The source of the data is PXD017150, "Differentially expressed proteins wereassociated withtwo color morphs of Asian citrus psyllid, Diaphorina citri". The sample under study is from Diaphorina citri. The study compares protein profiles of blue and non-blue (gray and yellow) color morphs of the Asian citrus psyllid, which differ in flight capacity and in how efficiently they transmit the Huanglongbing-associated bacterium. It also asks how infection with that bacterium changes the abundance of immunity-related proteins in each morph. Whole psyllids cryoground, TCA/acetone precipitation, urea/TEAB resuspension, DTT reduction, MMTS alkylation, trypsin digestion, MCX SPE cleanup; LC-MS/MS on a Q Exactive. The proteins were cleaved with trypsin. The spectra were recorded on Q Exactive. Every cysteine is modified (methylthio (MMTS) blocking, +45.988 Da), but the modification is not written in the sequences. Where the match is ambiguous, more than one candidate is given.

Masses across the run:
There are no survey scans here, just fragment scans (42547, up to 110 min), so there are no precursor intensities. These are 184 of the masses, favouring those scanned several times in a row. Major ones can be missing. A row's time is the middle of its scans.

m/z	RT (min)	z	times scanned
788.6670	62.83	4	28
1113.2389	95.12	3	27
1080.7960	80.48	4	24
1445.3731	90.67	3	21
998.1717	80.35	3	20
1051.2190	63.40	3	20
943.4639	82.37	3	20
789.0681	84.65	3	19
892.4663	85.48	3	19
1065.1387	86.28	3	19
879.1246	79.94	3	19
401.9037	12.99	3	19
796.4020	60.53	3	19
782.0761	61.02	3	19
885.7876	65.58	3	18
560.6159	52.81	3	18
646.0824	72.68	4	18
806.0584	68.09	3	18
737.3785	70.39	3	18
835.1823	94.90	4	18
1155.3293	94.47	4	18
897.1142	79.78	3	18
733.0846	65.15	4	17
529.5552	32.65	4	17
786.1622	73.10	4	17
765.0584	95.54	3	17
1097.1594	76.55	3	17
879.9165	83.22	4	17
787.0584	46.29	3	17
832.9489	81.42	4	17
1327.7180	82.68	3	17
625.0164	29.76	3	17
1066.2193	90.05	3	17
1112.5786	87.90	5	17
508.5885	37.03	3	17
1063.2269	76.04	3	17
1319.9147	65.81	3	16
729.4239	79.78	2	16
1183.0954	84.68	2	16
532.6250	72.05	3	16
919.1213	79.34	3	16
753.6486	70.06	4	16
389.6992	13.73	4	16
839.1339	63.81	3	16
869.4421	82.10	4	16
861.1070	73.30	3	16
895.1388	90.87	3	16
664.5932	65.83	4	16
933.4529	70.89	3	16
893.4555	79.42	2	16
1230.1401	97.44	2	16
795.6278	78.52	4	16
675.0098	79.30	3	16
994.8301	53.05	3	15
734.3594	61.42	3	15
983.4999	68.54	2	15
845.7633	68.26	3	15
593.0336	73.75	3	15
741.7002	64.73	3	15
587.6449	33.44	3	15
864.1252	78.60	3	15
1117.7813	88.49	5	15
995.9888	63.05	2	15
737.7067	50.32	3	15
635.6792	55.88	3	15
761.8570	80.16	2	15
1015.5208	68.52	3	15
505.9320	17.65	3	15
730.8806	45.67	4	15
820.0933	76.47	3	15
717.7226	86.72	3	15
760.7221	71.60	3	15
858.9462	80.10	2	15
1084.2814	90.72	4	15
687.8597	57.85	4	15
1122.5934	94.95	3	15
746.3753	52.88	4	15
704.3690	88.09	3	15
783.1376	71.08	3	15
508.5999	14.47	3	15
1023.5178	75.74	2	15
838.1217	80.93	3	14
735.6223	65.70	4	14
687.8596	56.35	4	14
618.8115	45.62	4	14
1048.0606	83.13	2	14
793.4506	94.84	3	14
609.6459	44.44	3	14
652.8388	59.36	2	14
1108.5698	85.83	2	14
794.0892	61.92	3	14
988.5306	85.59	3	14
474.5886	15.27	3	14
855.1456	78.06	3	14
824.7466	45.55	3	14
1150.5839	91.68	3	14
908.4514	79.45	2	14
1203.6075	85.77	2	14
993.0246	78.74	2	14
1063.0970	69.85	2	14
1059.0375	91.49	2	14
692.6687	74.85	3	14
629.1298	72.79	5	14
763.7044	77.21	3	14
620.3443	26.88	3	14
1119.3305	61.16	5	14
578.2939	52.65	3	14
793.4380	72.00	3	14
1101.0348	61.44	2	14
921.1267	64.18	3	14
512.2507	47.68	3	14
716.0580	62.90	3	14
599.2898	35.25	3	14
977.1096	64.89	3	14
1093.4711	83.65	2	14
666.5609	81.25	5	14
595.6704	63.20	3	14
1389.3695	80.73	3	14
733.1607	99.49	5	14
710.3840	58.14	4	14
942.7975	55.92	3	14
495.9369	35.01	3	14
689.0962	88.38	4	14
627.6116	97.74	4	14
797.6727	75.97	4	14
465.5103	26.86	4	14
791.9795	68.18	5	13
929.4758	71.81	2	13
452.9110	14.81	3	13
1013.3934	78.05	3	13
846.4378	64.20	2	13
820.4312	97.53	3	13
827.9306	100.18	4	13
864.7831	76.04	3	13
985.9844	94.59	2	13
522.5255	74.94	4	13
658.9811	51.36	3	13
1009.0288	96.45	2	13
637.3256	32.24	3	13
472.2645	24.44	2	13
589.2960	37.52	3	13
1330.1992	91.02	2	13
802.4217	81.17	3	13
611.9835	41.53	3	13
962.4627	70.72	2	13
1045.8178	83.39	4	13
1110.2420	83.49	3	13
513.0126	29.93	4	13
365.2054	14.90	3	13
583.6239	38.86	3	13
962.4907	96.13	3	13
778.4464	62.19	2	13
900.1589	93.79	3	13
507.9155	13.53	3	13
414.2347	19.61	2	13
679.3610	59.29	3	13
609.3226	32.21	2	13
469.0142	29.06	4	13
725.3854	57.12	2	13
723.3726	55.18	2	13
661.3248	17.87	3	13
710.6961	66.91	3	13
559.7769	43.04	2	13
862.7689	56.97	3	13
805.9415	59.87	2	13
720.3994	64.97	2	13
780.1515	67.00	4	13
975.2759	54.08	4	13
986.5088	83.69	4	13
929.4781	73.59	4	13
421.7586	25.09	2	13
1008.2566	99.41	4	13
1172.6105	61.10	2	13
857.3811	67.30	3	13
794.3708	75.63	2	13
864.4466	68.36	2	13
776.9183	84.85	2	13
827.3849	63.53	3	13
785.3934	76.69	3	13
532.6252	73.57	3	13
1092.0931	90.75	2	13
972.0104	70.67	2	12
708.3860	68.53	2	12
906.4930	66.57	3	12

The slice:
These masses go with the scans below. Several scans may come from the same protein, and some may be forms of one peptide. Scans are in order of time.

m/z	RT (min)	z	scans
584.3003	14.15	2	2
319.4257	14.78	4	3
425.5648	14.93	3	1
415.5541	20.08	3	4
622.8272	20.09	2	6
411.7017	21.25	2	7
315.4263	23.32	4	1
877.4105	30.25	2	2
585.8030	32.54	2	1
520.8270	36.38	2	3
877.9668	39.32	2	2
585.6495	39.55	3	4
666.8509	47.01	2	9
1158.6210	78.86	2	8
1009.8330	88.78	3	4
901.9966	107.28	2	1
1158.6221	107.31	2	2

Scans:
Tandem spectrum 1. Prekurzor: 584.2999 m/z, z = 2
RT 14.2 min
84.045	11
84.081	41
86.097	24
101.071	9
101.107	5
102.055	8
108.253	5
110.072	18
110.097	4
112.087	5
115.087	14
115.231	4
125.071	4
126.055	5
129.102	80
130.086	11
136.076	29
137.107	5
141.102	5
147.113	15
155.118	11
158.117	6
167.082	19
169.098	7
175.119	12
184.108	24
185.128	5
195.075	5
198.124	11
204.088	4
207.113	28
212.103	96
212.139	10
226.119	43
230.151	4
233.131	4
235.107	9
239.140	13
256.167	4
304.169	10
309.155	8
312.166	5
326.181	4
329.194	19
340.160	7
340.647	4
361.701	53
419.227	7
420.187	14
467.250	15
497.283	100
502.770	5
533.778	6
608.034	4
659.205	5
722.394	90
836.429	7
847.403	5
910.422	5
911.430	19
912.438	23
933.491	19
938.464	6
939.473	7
Peptide: not identified

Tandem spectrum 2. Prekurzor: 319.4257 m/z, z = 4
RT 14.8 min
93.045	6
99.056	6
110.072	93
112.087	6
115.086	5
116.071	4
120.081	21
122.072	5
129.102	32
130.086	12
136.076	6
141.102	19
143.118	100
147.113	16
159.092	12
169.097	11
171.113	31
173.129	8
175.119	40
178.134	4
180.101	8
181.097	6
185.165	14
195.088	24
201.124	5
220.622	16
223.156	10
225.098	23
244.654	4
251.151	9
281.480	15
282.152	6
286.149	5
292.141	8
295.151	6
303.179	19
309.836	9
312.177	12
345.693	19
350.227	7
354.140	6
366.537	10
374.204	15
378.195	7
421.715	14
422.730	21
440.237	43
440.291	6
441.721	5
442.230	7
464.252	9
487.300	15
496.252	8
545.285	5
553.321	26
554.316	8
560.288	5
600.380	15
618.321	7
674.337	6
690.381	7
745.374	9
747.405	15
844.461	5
Peptide: IGIM[Oxidation]PGHIHQR - almost certain, 99%
Matched peaks: y1 175.12, y2 303.18, y3 440.24, y3(2+) 220.62, y4 553.32, y5 690.38, y5(2+) 345.69, y6 747.41, y6(2+) 374.20, y7 844.46, y7(2+) 422.73, y8(2+) 496.25, b2 171.11, y2-17 286.15, y8-64(2+) 464.25, a2 143.12, internal-GH 195.09, internal-HI-28 223.16, internal-HI 251.15, internal-PGH 292.14, Imm-H 110.07, Imm-R-17 112.09

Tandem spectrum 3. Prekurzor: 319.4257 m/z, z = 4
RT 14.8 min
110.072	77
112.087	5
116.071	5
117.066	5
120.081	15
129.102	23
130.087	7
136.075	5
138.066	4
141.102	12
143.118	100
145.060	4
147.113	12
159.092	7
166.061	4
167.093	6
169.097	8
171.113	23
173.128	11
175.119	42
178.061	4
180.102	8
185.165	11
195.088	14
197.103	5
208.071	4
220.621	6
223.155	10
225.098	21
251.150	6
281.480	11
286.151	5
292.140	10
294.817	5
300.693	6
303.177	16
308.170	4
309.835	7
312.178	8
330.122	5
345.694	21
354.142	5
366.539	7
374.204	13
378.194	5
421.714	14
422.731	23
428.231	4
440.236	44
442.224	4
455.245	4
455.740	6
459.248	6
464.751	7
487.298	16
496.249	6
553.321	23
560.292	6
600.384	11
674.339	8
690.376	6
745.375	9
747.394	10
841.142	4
Same precursor as scan 2 and at about the same time. The peaks in common include that scan's y3(2+), y4, y5, y5(2+), y6, y6(2+), y7(2+) and y8(2+).
Peptide: IGIM[Oxidation]PGHIHQR - almost certain, 99%
Matched peaks: y1 175.12, y2 303.18, y3 440.24, y3(2+) 220.62, y4 553.32, y5 690.38, y5(2+) 345.69, y6 747.39, y6(2+) 374.20, y7(2+) 422.73, y8(2+) 496.25, b2 171.11, y2-17 286.15, a2 143.12, internal-GH-28 167.09, internal-GH 195.09, internal-HI-28 223.16, internal-HI 251.15, internal-PGH 292.14, internal-GHI 308.17, Imm-H 110.07, Imm-R-17 112.09

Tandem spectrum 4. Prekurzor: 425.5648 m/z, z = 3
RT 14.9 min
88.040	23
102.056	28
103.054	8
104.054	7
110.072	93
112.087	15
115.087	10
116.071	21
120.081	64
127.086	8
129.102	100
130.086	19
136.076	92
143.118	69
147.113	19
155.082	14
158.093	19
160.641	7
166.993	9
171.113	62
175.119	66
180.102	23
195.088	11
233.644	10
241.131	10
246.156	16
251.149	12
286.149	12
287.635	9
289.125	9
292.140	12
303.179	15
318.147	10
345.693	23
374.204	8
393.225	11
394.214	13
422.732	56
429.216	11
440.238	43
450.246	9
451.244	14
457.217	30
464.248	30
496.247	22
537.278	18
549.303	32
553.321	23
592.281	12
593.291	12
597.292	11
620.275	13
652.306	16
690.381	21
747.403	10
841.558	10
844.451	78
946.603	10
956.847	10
Same neutral mass as scan 2, at another charge and at about the same time. Shared peaks include that scan's y4, y5, y5(2+), y6, y6(2+), y7, y7(2+) and y8(2+).
Peptide: IGIM[Oxidation]PGHIHQR - almost certain, 99%
Matched peaks: y1 175.12, y2 303.18, y3 440.24, y4 553.32, y5 690.38, y5(2+) 345.69, y6 747.40, y6(2+) 374.20, y7 844.45, y7(2+) 422.73, y8(2+) 496.25, b2 171.11, y1-17 158.09, y2-17 286.15, y8-64(2+) 464.25, a2 143.12, internal-PG-28 127.09, internal-PG 155.08, internal-GH 195.09, internal-HI 251.15, internal-PGH 292.14, internal-GIM[Oxidation] 318.15, Imm-M 104.05, Imm-H 110.07, Imm-R-17 112.09

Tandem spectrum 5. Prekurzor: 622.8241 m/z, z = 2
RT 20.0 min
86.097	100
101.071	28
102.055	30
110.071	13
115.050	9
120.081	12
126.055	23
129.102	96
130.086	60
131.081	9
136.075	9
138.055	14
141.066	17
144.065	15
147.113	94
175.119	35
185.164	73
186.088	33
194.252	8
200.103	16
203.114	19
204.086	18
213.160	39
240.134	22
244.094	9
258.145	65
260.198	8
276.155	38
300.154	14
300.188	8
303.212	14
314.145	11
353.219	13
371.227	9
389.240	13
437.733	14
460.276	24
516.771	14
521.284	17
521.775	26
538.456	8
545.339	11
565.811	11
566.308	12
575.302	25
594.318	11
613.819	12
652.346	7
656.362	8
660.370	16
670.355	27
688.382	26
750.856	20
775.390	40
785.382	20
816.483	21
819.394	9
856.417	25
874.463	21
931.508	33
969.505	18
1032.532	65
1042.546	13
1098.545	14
Peptide: GGAQDKIDALEK - highly likely, 90%
Matched peaks: y1 147.11, y2 276.16, y3 389.24, y4 460.28, y5 575.30, y6 688.38, y7 816.48, y8 931.51, y10(2+) 565.81, y11(2+) 594.32, b2 115.05, b3 186.09, b4 314.15, b7 670.36, b8 785.38, b9 856.42, b10 969.51, b11 1098.55, y1-18 129.10, y1-17 130.09, y2-18 258.15, y3-18 371.23, y9-17 1042.55, y9-18(2+) 521.28, y9-17(2+) 521.78, b7-18 652.35, parent-18(2+) 613.82, internal-AQ 200.10, internal-QD 244.09, internal-IDA 300.15, Imm-L/I 86.10, Imm-Q 101.07, Imm-E 102.06, y10(2+)+i 566.31

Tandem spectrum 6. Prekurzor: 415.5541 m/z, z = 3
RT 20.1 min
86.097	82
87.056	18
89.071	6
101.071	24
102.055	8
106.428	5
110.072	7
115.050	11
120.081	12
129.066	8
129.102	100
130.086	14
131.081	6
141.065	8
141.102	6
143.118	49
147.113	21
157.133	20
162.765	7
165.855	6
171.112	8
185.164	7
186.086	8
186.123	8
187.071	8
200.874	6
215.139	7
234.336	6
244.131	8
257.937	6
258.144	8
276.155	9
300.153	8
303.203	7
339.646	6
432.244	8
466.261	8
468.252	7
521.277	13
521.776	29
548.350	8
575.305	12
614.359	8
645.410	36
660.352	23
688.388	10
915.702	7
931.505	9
Same neutral mass as scan 5, in a different charge state and at about the same time. Shared peaks include scan 5's b2, b3, y1, y2, y5, y6 and y8.
Peptide: GGAQDKIDALEK - almost certain, 99%
Matched peaks: y1 147.11, y2 276.16, y5 575.31, y6 688.39, y8 931.51, y8(2+) 466.26, b2 115.05, b3 186.09, y1-18 129.10, y1-17 130.09, y2-18 258.14, y9-18(2+) 521.28, y9-17(2+) 521.78, a2 87.06, internal-IDA 300.15, Imm-L/I 86.10, Imm-Q 101.07, Imm-E 102.06

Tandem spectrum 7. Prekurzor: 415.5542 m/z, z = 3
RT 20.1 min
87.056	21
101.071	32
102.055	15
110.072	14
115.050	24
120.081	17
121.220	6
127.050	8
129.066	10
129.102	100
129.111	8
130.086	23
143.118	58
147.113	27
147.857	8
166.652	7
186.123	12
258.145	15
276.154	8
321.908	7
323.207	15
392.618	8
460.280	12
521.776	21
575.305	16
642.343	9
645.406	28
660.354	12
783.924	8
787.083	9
Same precursor as scan 6 and at about the same time. Recurring here: that scan's b2, y1, y2 and y5.
Peptide: GGAQDKIDALEK - highly likely, 90%
Matched peaks: y1 147.11, y2 276.15, y4 460.28, y5 575.31, b2 115.05, y1-18 129.10, y1-17 130.09, y2-18 258.15, y9-17(2+) 521.78, a2 87.06, Imm-Q 101.07, Imm-E 102.06

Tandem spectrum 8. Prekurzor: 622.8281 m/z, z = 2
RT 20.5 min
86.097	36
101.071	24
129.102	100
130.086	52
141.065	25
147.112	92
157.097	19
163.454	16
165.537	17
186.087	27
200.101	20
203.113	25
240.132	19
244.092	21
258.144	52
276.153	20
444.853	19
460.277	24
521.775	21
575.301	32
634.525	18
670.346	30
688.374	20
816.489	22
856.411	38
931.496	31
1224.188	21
Same neutral mass as scan 7, in a different charge state and at about the same time. Shared peaks include scan 7's y1, y2, y4 and y5.
Peptide: GGAQDKIDALEK - almost certain, 99%
Matched peaks: y1 147.11, y2 276.15, y4 460.28, y5 575.30, y7 816.49, y8 931.50, b3 186.09, b7 670.35, b9 856.41, y1-18 129.10, y1-17 130.09, y2-18 258.14, y9-17(2+) 521.78, internal-AQ 200.10, internal-QD 244.09, Imm-L/I 86.10, Imm-Q 101.07

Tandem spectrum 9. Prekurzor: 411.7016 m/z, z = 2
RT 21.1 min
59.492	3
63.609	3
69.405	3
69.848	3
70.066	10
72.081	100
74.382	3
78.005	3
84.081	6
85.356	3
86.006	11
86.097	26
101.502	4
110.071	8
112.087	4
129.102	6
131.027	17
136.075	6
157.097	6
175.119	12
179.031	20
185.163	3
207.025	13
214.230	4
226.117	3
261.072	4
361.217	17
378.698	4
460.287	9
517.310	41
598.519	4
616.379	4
Peptide: GCVGVVSR - almost certain, 99%
Matched peaks: y1 175.12, y3 361.22, y4 460.29, y5 517.31, y6 616.38, b2 207.03, a2 179.03, internal-VG-28 129.10, internal-VG 157.10, Imm-V 72.08, Imm-R-17 112.09

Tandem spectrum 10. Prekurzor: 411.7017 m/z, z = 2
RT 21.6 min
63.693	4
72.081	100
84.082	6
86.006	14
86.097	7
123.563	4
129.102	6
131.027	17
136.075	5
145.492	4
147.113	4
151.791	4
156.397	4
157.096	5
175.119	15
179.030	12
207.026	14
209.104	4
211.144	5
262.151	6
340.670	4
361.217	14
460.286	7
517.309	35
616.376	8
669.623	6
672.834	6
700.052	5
The same precursor as scan 9. Shared peaks include that scan's b2, y1, y3, y4, y5 and y6.
Peptide: GCVGVVSR - almost certain, 99%
Matched peaks: y1 175.12, y2 262.15, y3 361.22, y4 460.29, y5 517.31, y6 616.38, b2 207.03, a2 179.03, internal-VG-28 129.10, internal-VG 157.10, Imm-V 72.08

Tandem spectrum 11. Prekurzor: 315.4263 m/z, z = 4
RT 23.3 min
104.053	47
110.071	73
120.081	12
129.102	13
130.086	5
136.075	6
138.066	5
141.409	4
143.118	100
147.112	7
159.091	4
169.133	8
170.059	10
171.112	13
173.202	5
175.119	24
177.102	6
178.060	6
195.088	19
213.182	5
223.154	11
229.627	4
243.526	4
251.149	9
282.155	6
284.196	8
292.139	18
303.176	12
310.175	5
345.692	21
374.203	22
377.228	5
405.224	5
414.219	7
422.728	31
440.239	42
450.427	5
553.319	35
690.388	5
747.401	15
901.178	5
Relative to scan 4, the neutral mass is about 16.00 Da lighter. The peaks in common include scan 4's y1, y2, y3, y4, y5(2+), y6, y6(2+) and y7(2+).
Peptide: IGIMPGHIHQR - almost certain, 99%
Matched peaks: y1 175.12, y2 303.18, y3 440.24, y4 553.32, y5(2+) 345.69, y6 747.40, y6(2+) 374.20, y7(2+) 422.73, y7(3+) 282.16, b2 171.11, b3 284.20, y7-17(2+) 414.22, a2 143.12, internal-GH 195.09, internal-HI-28 223.15, internal-HI 251.15, internal-PGH 292.14, internal-PGHI 405.22, Imm-M 104.05, Imm-H 110.07

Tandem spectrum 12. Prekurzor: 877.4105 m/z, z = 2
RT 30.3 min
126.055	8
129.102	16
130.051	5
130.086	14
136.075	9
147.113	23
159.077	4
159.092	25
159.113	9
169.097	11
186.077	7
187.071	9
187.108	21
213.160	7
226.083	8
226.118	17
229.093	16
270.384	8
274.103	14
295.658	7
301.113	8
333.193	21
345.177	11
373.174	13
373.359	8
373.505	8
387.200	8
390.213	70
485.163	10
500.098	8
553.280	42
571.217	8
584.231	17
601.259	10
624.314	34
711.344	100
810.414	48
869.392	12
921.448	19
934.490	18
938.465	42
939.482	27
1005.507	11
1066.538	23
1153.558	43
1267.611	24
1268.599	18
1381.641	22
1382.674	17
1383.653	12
Peptide: VSGENNSQQVSAYGWK - almost certain, 99%
Matched peaks: y1 147.11, y2 333.19, y3 390.21, y4 553.28, y5 624.31, y6 711.34, y7 810.41, y8 938.47, y9 1066.54, y10 1153.56, y11 1267.61, y12 1381.64, b2 187.11, b4 373.17, b6 601.26, y1-18 129.10, y1-17 130.09, y8-17 921.45, b2-18 169.10, b3-18 226.12, b6-17 584.23, a2 159.11, a4 345.18, internal-SA 159.08, internal-GE 187.07, internal-NN 229.09, internal-SGE 274.10, internal-GEN 301.11, Imm-Y 136.08, Imm-W 159.09

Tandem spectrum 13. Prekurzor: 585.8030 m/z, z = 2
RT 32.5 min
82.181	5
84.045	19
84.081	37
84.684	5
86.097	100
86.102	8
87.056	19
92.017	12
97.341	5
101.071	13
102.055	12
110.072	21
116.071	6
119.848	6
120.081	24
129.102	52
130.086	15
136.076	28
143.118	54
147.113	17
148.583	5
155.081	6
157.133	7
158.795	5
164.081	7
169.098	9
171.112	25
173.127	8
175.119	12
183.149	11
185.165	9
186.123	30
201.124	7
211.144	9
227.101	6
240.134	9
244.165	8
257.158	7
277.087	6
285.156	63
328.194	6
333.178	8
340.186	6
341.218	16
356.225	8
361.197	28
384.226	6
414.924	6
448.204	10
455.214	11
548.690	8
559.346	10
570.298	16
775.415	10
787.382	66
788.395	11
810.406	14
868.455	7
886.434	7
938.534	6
Peptide: GINVPLEDEGK - almost certain, 99%
Matched peaks: y1 147.11, y3 333.18, y4 448.20, y7 787.38, b2 171.11, b3 285.16, b4 384.23, y1-18 129.10, y1-17 130.09, y2-18 186.12, a2 143.12, a3 257.16, internal-PLE 340.19, internal-PLED 455.21, Imm-E-18 84.05, Imm-K-17 84.08, Imm-L/I 86.10, Imm-N 87.06, Imm-E 102.06

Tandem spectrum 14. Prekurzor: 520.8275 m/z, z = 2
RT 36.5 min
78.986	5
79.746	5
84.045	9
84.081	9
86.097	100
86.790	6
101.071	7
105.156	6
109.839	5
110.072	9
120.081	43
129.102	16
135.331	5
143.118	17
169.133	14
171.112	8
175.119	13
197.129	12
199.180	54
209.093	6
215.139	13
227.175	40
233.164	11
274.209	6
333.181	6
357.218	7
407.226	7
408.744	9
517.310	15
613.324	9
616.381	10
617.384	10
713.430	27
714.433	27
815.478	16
Peptide: LITPVTLQR - almost certain, 99%
Matched peaks: y1 175.12, y4 517.31, y5 616.38, y6 713.43, y6(2+) 357.22, b2 227.18, a2 199.18, internal-PV-28 169.13, internal-PV 197.13, internal-IT 215.14, Imm-Q-17 84.05, Imm-L/I 86.10, Imm-Q 101.07

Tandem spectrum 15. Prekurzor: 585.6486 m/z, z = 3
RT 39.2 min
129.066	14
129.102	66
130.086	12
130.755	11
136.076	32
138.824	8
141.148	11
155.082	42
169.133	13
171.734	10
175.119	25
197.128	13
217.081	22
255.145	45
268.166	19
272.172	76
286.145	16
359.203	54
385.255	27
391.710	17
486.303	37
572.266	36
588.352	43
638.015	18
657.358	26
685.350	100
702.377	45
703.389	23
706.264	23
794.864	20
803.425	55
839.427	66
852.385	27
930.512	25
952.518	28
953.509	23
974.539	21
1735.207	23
Peptide: KGEQEIPGLTDTTIPR - almost certain, 99%
Matched peaks: y1 175.12, y2 272.17, y3 385.26, y4 486.30, y6 702.38, y7 803.43, b5 572.27, b6 685.35, b7(2+) 391.71, b8 839.43, b9 952.52, y2-17 255.15, a6 657.36, internal-PG 155.08, internal-TD 217.08, internal-IPG 268.17

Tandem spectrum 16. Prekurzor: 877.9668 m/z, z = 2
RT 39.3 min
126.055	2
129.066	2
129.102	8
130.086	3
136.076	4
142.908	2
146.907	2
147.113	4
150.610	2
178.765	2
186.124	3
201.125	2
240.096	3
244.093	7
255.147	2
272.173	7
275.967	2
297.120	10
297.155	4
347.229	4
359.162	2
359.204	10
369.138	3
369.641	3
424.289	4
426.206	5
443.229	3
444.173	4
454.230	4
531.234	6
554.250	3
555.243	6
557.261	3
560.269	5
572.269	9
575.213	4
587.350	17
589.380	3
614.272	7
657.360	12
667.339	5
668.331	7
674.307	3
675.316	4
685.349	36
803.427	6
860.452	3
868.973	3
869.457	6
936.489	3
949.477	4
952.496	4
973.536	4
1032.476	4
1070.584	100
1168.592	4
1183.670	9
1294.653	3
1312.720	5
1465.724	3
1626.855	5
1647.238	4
The same neutral mass as scan 15, in a different charge state and at about the same time. The peaks in common include scan 15's b5, b6, b9, y2 and y7.
Peptide: KGEQEIPGLTDTTIPR - almost certain, 99%
Matched peaks: y2 272.17, y5 587.35, y7 803.43, y9 973.54, y10 1070.58, y11 1183.67, y12 1312.72, y15 1626.86, b2 186.12, b4 443.23, b5 572.27, b6 685.35, b9 952.50, b11 1168.59, y2-17 255.15, b3-18 297.16, b4-17 426.21, b5-18 554.25, b5-17 555.24, b6-18 667.34, b6-17 668.33, b14-18 1465.72, a6 657.36, parent-18(2+) 868.97, parent-17(2+) 869.46, internal-GEQE 444.17

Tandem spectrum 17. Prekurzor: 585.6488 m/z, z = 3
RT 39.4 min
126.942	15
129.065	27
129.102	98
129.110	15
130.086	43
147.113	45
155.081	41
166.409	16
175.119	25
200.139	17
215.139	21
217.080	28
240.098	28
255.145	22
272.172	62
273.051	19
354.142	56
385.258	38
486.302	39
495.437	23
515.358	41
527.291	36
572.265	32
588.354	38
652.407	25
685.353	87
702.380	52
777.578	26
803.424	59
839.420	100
The same precursor as scan 15 and at about the same time. Shared peaks include scan 15's b6, b8, y1, y2, y3, y4, y6 and y7.
Peptide: KGEQEIPGLTDTTIPR - almost certain, 99%
Matched peaks: y1 175.12, y2 272.17, y3 385.26, y4 486.30, y6 702.38, y7 803.42, b5 572.27, b6 685.35, b8 839.42, b10(2+) 527.29, y2-17 255.15, internal-PG 155.08, internal-LT 215.14, internal-TD 217.08

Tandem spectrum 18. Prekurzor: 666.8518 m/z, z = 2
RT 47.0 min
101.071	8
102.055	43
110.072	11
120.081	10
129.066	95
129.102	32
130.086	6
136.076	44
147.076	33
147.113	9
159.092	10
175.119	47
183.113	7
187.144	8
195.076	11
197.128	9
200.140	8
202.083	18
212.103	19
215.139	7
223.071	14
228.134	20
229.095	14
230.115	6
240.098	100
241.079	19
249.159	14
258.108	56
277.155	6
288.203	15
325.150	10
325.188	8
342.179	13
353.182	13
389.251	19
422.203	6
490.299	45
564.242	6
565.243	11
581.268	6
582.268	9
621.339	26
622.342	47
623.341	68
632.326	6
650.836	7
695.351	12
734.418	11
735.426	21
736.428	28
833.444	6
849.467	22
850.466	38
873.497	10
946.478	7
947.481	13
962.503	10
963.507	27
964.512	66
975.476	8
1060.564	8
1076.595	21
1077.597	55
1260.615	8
Peptide: unknown

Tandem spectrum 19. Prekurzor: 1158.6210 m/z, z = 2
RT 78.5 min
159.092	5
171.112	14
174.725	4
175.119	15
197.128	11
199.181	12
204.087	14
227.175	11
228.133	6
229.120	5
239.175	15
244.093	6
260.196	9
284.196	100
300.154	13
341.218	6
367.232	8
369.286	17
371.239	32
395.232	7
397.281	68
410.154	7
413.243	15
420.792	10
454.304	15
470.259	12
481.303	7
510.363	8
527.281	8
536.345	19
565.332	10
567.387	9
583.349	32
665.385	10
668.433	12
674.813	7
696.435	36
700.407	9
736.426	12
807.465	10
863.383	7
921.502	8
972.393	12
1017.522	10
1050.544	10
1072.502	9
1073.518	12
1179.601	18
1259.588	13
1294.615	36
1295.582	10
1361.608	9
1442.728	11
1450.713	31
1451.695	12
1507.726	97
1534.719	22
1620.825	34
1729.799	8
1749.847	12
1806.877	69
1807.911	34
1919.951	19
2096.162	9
Peptide: GIILIGEIGGVDEENAAEYLIK - almost certain, 99%
Matched peaks: y2 260.20, y4 536.35, y5 665.39, y6 736.43, y7 807.47, y8 921.50, y9 1050.54, y10 1179.60, y11 1294.62, y13 1450.71, y14 1507.73, y15 1620.83, y16 1749.85, y17 1806.88, y18 1919.95, b2 171.11, b3 284.20, b4 397.28, b5 510.36, b6 567.39, b7 696.44, a4 369.29, a7 668.43, internal-II-28 199.18, internal-II 227.18, internal-IGG 228.13, internal-EN 244.09, internal-IGE 300.15

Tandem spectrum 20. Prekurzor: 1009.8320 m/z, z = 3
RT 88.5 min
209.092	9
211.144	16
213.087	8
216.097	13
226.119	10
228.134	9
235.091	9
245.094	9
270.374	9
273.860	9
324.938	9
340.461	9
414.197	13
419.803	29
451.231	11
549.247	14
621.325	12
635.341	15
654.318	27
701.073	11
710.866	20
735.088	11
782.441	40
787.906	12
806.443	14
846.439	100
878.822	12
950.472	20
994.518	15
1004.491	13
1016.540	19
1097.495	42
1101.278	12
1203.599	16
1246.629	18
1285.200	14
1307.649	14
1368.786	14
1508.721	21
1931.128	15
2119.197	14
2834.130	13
Peptide: AIHEALDAEM[Oxidation]PLIVCITEGIPQLDM[Oxidation]VK - highly likely, 90%
Matched peaks: y5 621.33, y7 846.44, y9 1016.54, y11 1246.63, y13 1508.72, b4 451.23, b4(2+) 226.12, b6 635.34, b9 950.47, b10 1097.50, b10(2+) 549.25, b12 1307.65, b12(2+) 654.32, b13(2+) 710.87, y7-64 782.44, internal-PL 211.14, internal-M[Oxidation]P 245.09

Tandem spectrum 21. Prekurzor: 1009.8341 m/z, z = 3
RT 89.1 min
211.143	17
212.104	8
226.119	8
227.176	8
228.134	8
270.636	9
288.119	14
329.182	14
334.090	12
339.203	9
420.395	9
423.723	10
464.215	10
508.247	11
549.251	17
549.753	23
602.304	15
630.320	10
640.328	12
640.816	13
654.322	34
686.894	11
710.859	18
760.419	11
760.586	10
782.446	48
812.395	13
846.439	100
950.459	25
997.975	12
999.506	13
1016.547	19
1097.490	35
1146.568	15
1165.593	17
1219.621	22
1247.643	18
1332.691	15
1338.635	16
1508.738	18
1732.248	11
The same precursor as scan 20. The peaks in common include scan 20's b4(2+), b9, b10, b10(2+), b12(2+), b13(2+), y7 and y9.
Peptide: AIHEALDAEM[Oxidation]PLIVCITEGIPQLDM[Oxidation]VK - highly likely, 90%
Matched peaks: y4 508.25, y7 846.44, y7(2+) 423.72, y9 1016.55, b4(2+) 226.12, b9 950.46, b10 1097.49, b10(2+) 549.25, b12(2+) 654.32, b13(2+) 710.86, y7-64 782.45, internal-PL 211.14, internal-LI 227.18, internal-TEG 288.12, internal-IPQ 339.20, b10(2+)+i 549.75

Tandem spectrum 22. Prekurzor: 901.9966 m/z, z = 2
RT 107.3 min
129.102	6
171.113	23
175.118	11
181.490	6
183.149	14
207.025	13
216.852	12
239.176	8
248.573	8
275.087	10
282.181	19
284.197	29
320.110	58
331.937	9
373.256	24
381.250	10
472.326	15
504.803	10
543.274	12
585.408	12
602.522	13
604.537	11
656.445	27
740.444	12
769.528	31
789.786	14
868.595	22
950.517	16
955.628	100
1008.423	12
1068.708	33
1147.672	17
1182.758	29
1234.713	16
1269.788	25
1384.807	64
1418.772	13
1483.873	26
Peptide: GCIVDSNLSVLALVVVR - almost certain, 99%
Matched peaks: y1 175.12, y3 373.26, y4 472.33, y5 585.41, y6 656.45, y7 769.53, y8 868.60, y9 955.63, y10 1068.71, y11 1182.76, y12 1269.79, y13 1384.81, y14 1483.87, b2 207.03, b3 320.11, internal-VLA 284.20

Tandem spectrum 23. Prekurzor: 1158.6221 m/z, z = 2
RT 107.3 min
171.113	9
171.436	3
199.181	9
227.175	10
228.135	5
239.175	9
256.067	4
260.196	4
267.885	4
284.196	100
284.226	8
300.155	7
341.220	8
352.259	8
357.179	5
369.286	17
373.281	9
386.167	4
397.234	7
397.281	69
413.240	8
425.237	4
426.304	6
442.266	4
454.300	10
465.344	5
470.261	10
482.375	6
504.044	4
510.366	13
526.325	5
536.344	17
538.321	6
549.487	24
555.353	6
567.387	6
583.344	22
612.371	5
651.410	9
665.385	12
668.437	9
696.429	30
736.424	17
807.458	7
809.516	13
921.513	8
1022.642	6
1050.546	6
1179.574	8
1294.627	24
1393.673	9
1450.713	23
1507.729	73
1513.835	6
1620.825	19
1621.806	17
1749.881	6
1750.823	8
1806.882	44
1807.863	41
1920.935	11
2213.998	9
The same precursor as scan 19, but 29 min later. Recurring here: that scan's y8, y9, y11, y13, y14, y15, y16 and y17.
Peptide: GIILIGEIGGVDEENAAEYLIK - almost certain, 99%
Matched peaks: y2 260.20, y3 373.28, y4 536.34, y5 665.39, y6 736.42, y7 807.46, y8 921.51, y9 1050.55, y10 1179.57, y11 1294.63, y12 1393.67, y13 1450.71, y14 1507.73, y15 1620.83, y16 1749.88, y17 1806.88, b2 171.11, b3 284.20, b4 397.28, b5 510.37, b6 567.39, b7 696.43, b8 809.52, b11 1022.64, a4 369.29, a7 668.44, internal-II-28 199.18, internal-II 227.18, internal-IGG 228.14, internal-IGE 300.16, internal-GEIG 357.18, internal-ENAA 386.17, internal-LIGE 413.24

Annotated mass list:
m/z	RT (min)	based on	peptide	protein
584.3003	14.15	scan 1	no label	-
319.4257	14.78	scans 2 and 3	IGIM[Oxidation]PGHIHQR	Succinate--CoA ligase [ADP/GDP-forming] subunit alpha, mitochondrial (A0A1S3CX11)
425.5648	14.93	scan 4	IGIM[Oxidation]PGHIHQR	Succinate--CoA ligase [ADP/GDP-forming] subunit alpha, mitochondrial (A0A1S3CX11)
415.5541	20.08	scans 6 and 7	GGAQDKIDALEK	Succinate--CoA ligase [ADP/GDP-forming] subunit alpha, mitochondrial (A0A1S3CX11)
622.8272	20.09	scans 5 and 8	GGAQDKIDALEK	Succinate--CoA ligase [ADP/GDP-forming] subunit alpha, mitochondrial (A0A1S3CX11)
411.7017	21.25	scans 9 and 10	GCVGVVSR	Succinate--CoA ligase [ADP/GDP-forming] subunit alpha, mitochondrial (A0A1S3CX11)
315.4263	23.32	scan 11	IGIMPGHIHQR	Succinate--CoA ligase [ADP/GDP-forming] subunit alpha, mitochondrial (A0A1S3CX11)
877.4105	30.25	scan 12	VSGENNSQQVSAYGWK	UTP--glucose-1-phosphate uridylyltransferase-like (A0A3Q0JDB0)
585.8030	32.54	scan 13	GINVPLEDEGK	UTP--glucose-1-phosphate uridylyltransferase-like (A0A3Q0JDB0)
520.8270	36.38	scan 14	LITPVTLQR	Small ribosomal subunit protein eS6 (A0A3Q0INC1)
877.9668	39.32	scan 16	KGEQEIPGLTDTTIPR	Small ribosomal subunit protein eS6 (A0A3Q0INC1)
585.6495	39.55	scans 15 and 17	KGEQEIPGLTDTTIPR	Small ribosomal subunit protein eS6 (A0A3Q0INC1)
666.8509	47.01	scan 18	no label	-
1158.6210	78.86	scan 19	GIILIGEIGGVDEENAAEYLIK	Succinate--CoA ligase [ADP/GDP-forming] subunit alpha, mitochondrial (A0A1S3CX11)
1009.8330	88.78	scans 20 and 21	AIHEALDAEM[Oxidation]PLIVCITEGIPQLDM[Oxidation]VK	Succinate--CoA ligase [ADP/GDP-forming] subunit alpha, mitochondrial (A0A1S3CX11)
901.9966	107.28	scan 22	GCIVDSNLSVLALVVVR	Small ribosomal subunit protein eS6 (A0A3Q0INC1)
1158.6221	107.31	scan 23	GIILIGEIGGVDEENAAEYLIK	Succinate--CoA ligase [ADP/GDP-forming] subunit alpha, mitochondrial (A0A1S3CX11)

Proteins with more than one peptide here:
- Scans 2, 3, 4, 5, 6, 7, 8, 9, 10, 11, 19, 20, 21 and 23: 5 peptides of Succinate--CoA ligase [ADP/GDP-forming] subunit alpha, mitochondrial (LOC103506896, A0A1S3CX11). These scans cover residues 117-143, 172-190, 240-261 and 298-309 of its 335 residues.
- Scans 12 and 13: 2 peptides of UTP--glucose-1-phosphate uridylyltransferase-like (LOC103516544, A0A3Q0JDB0). These scans cover residues 2-28 of its 120 residues.
- Scans 14, 15, 16, 17 and 22: 3 peptides of Small ribosomal subunit protein eS6 (LOC103506970, A0A3Q0INC1). These scans cover residues 37-69 and 124-132 of its 290 residues.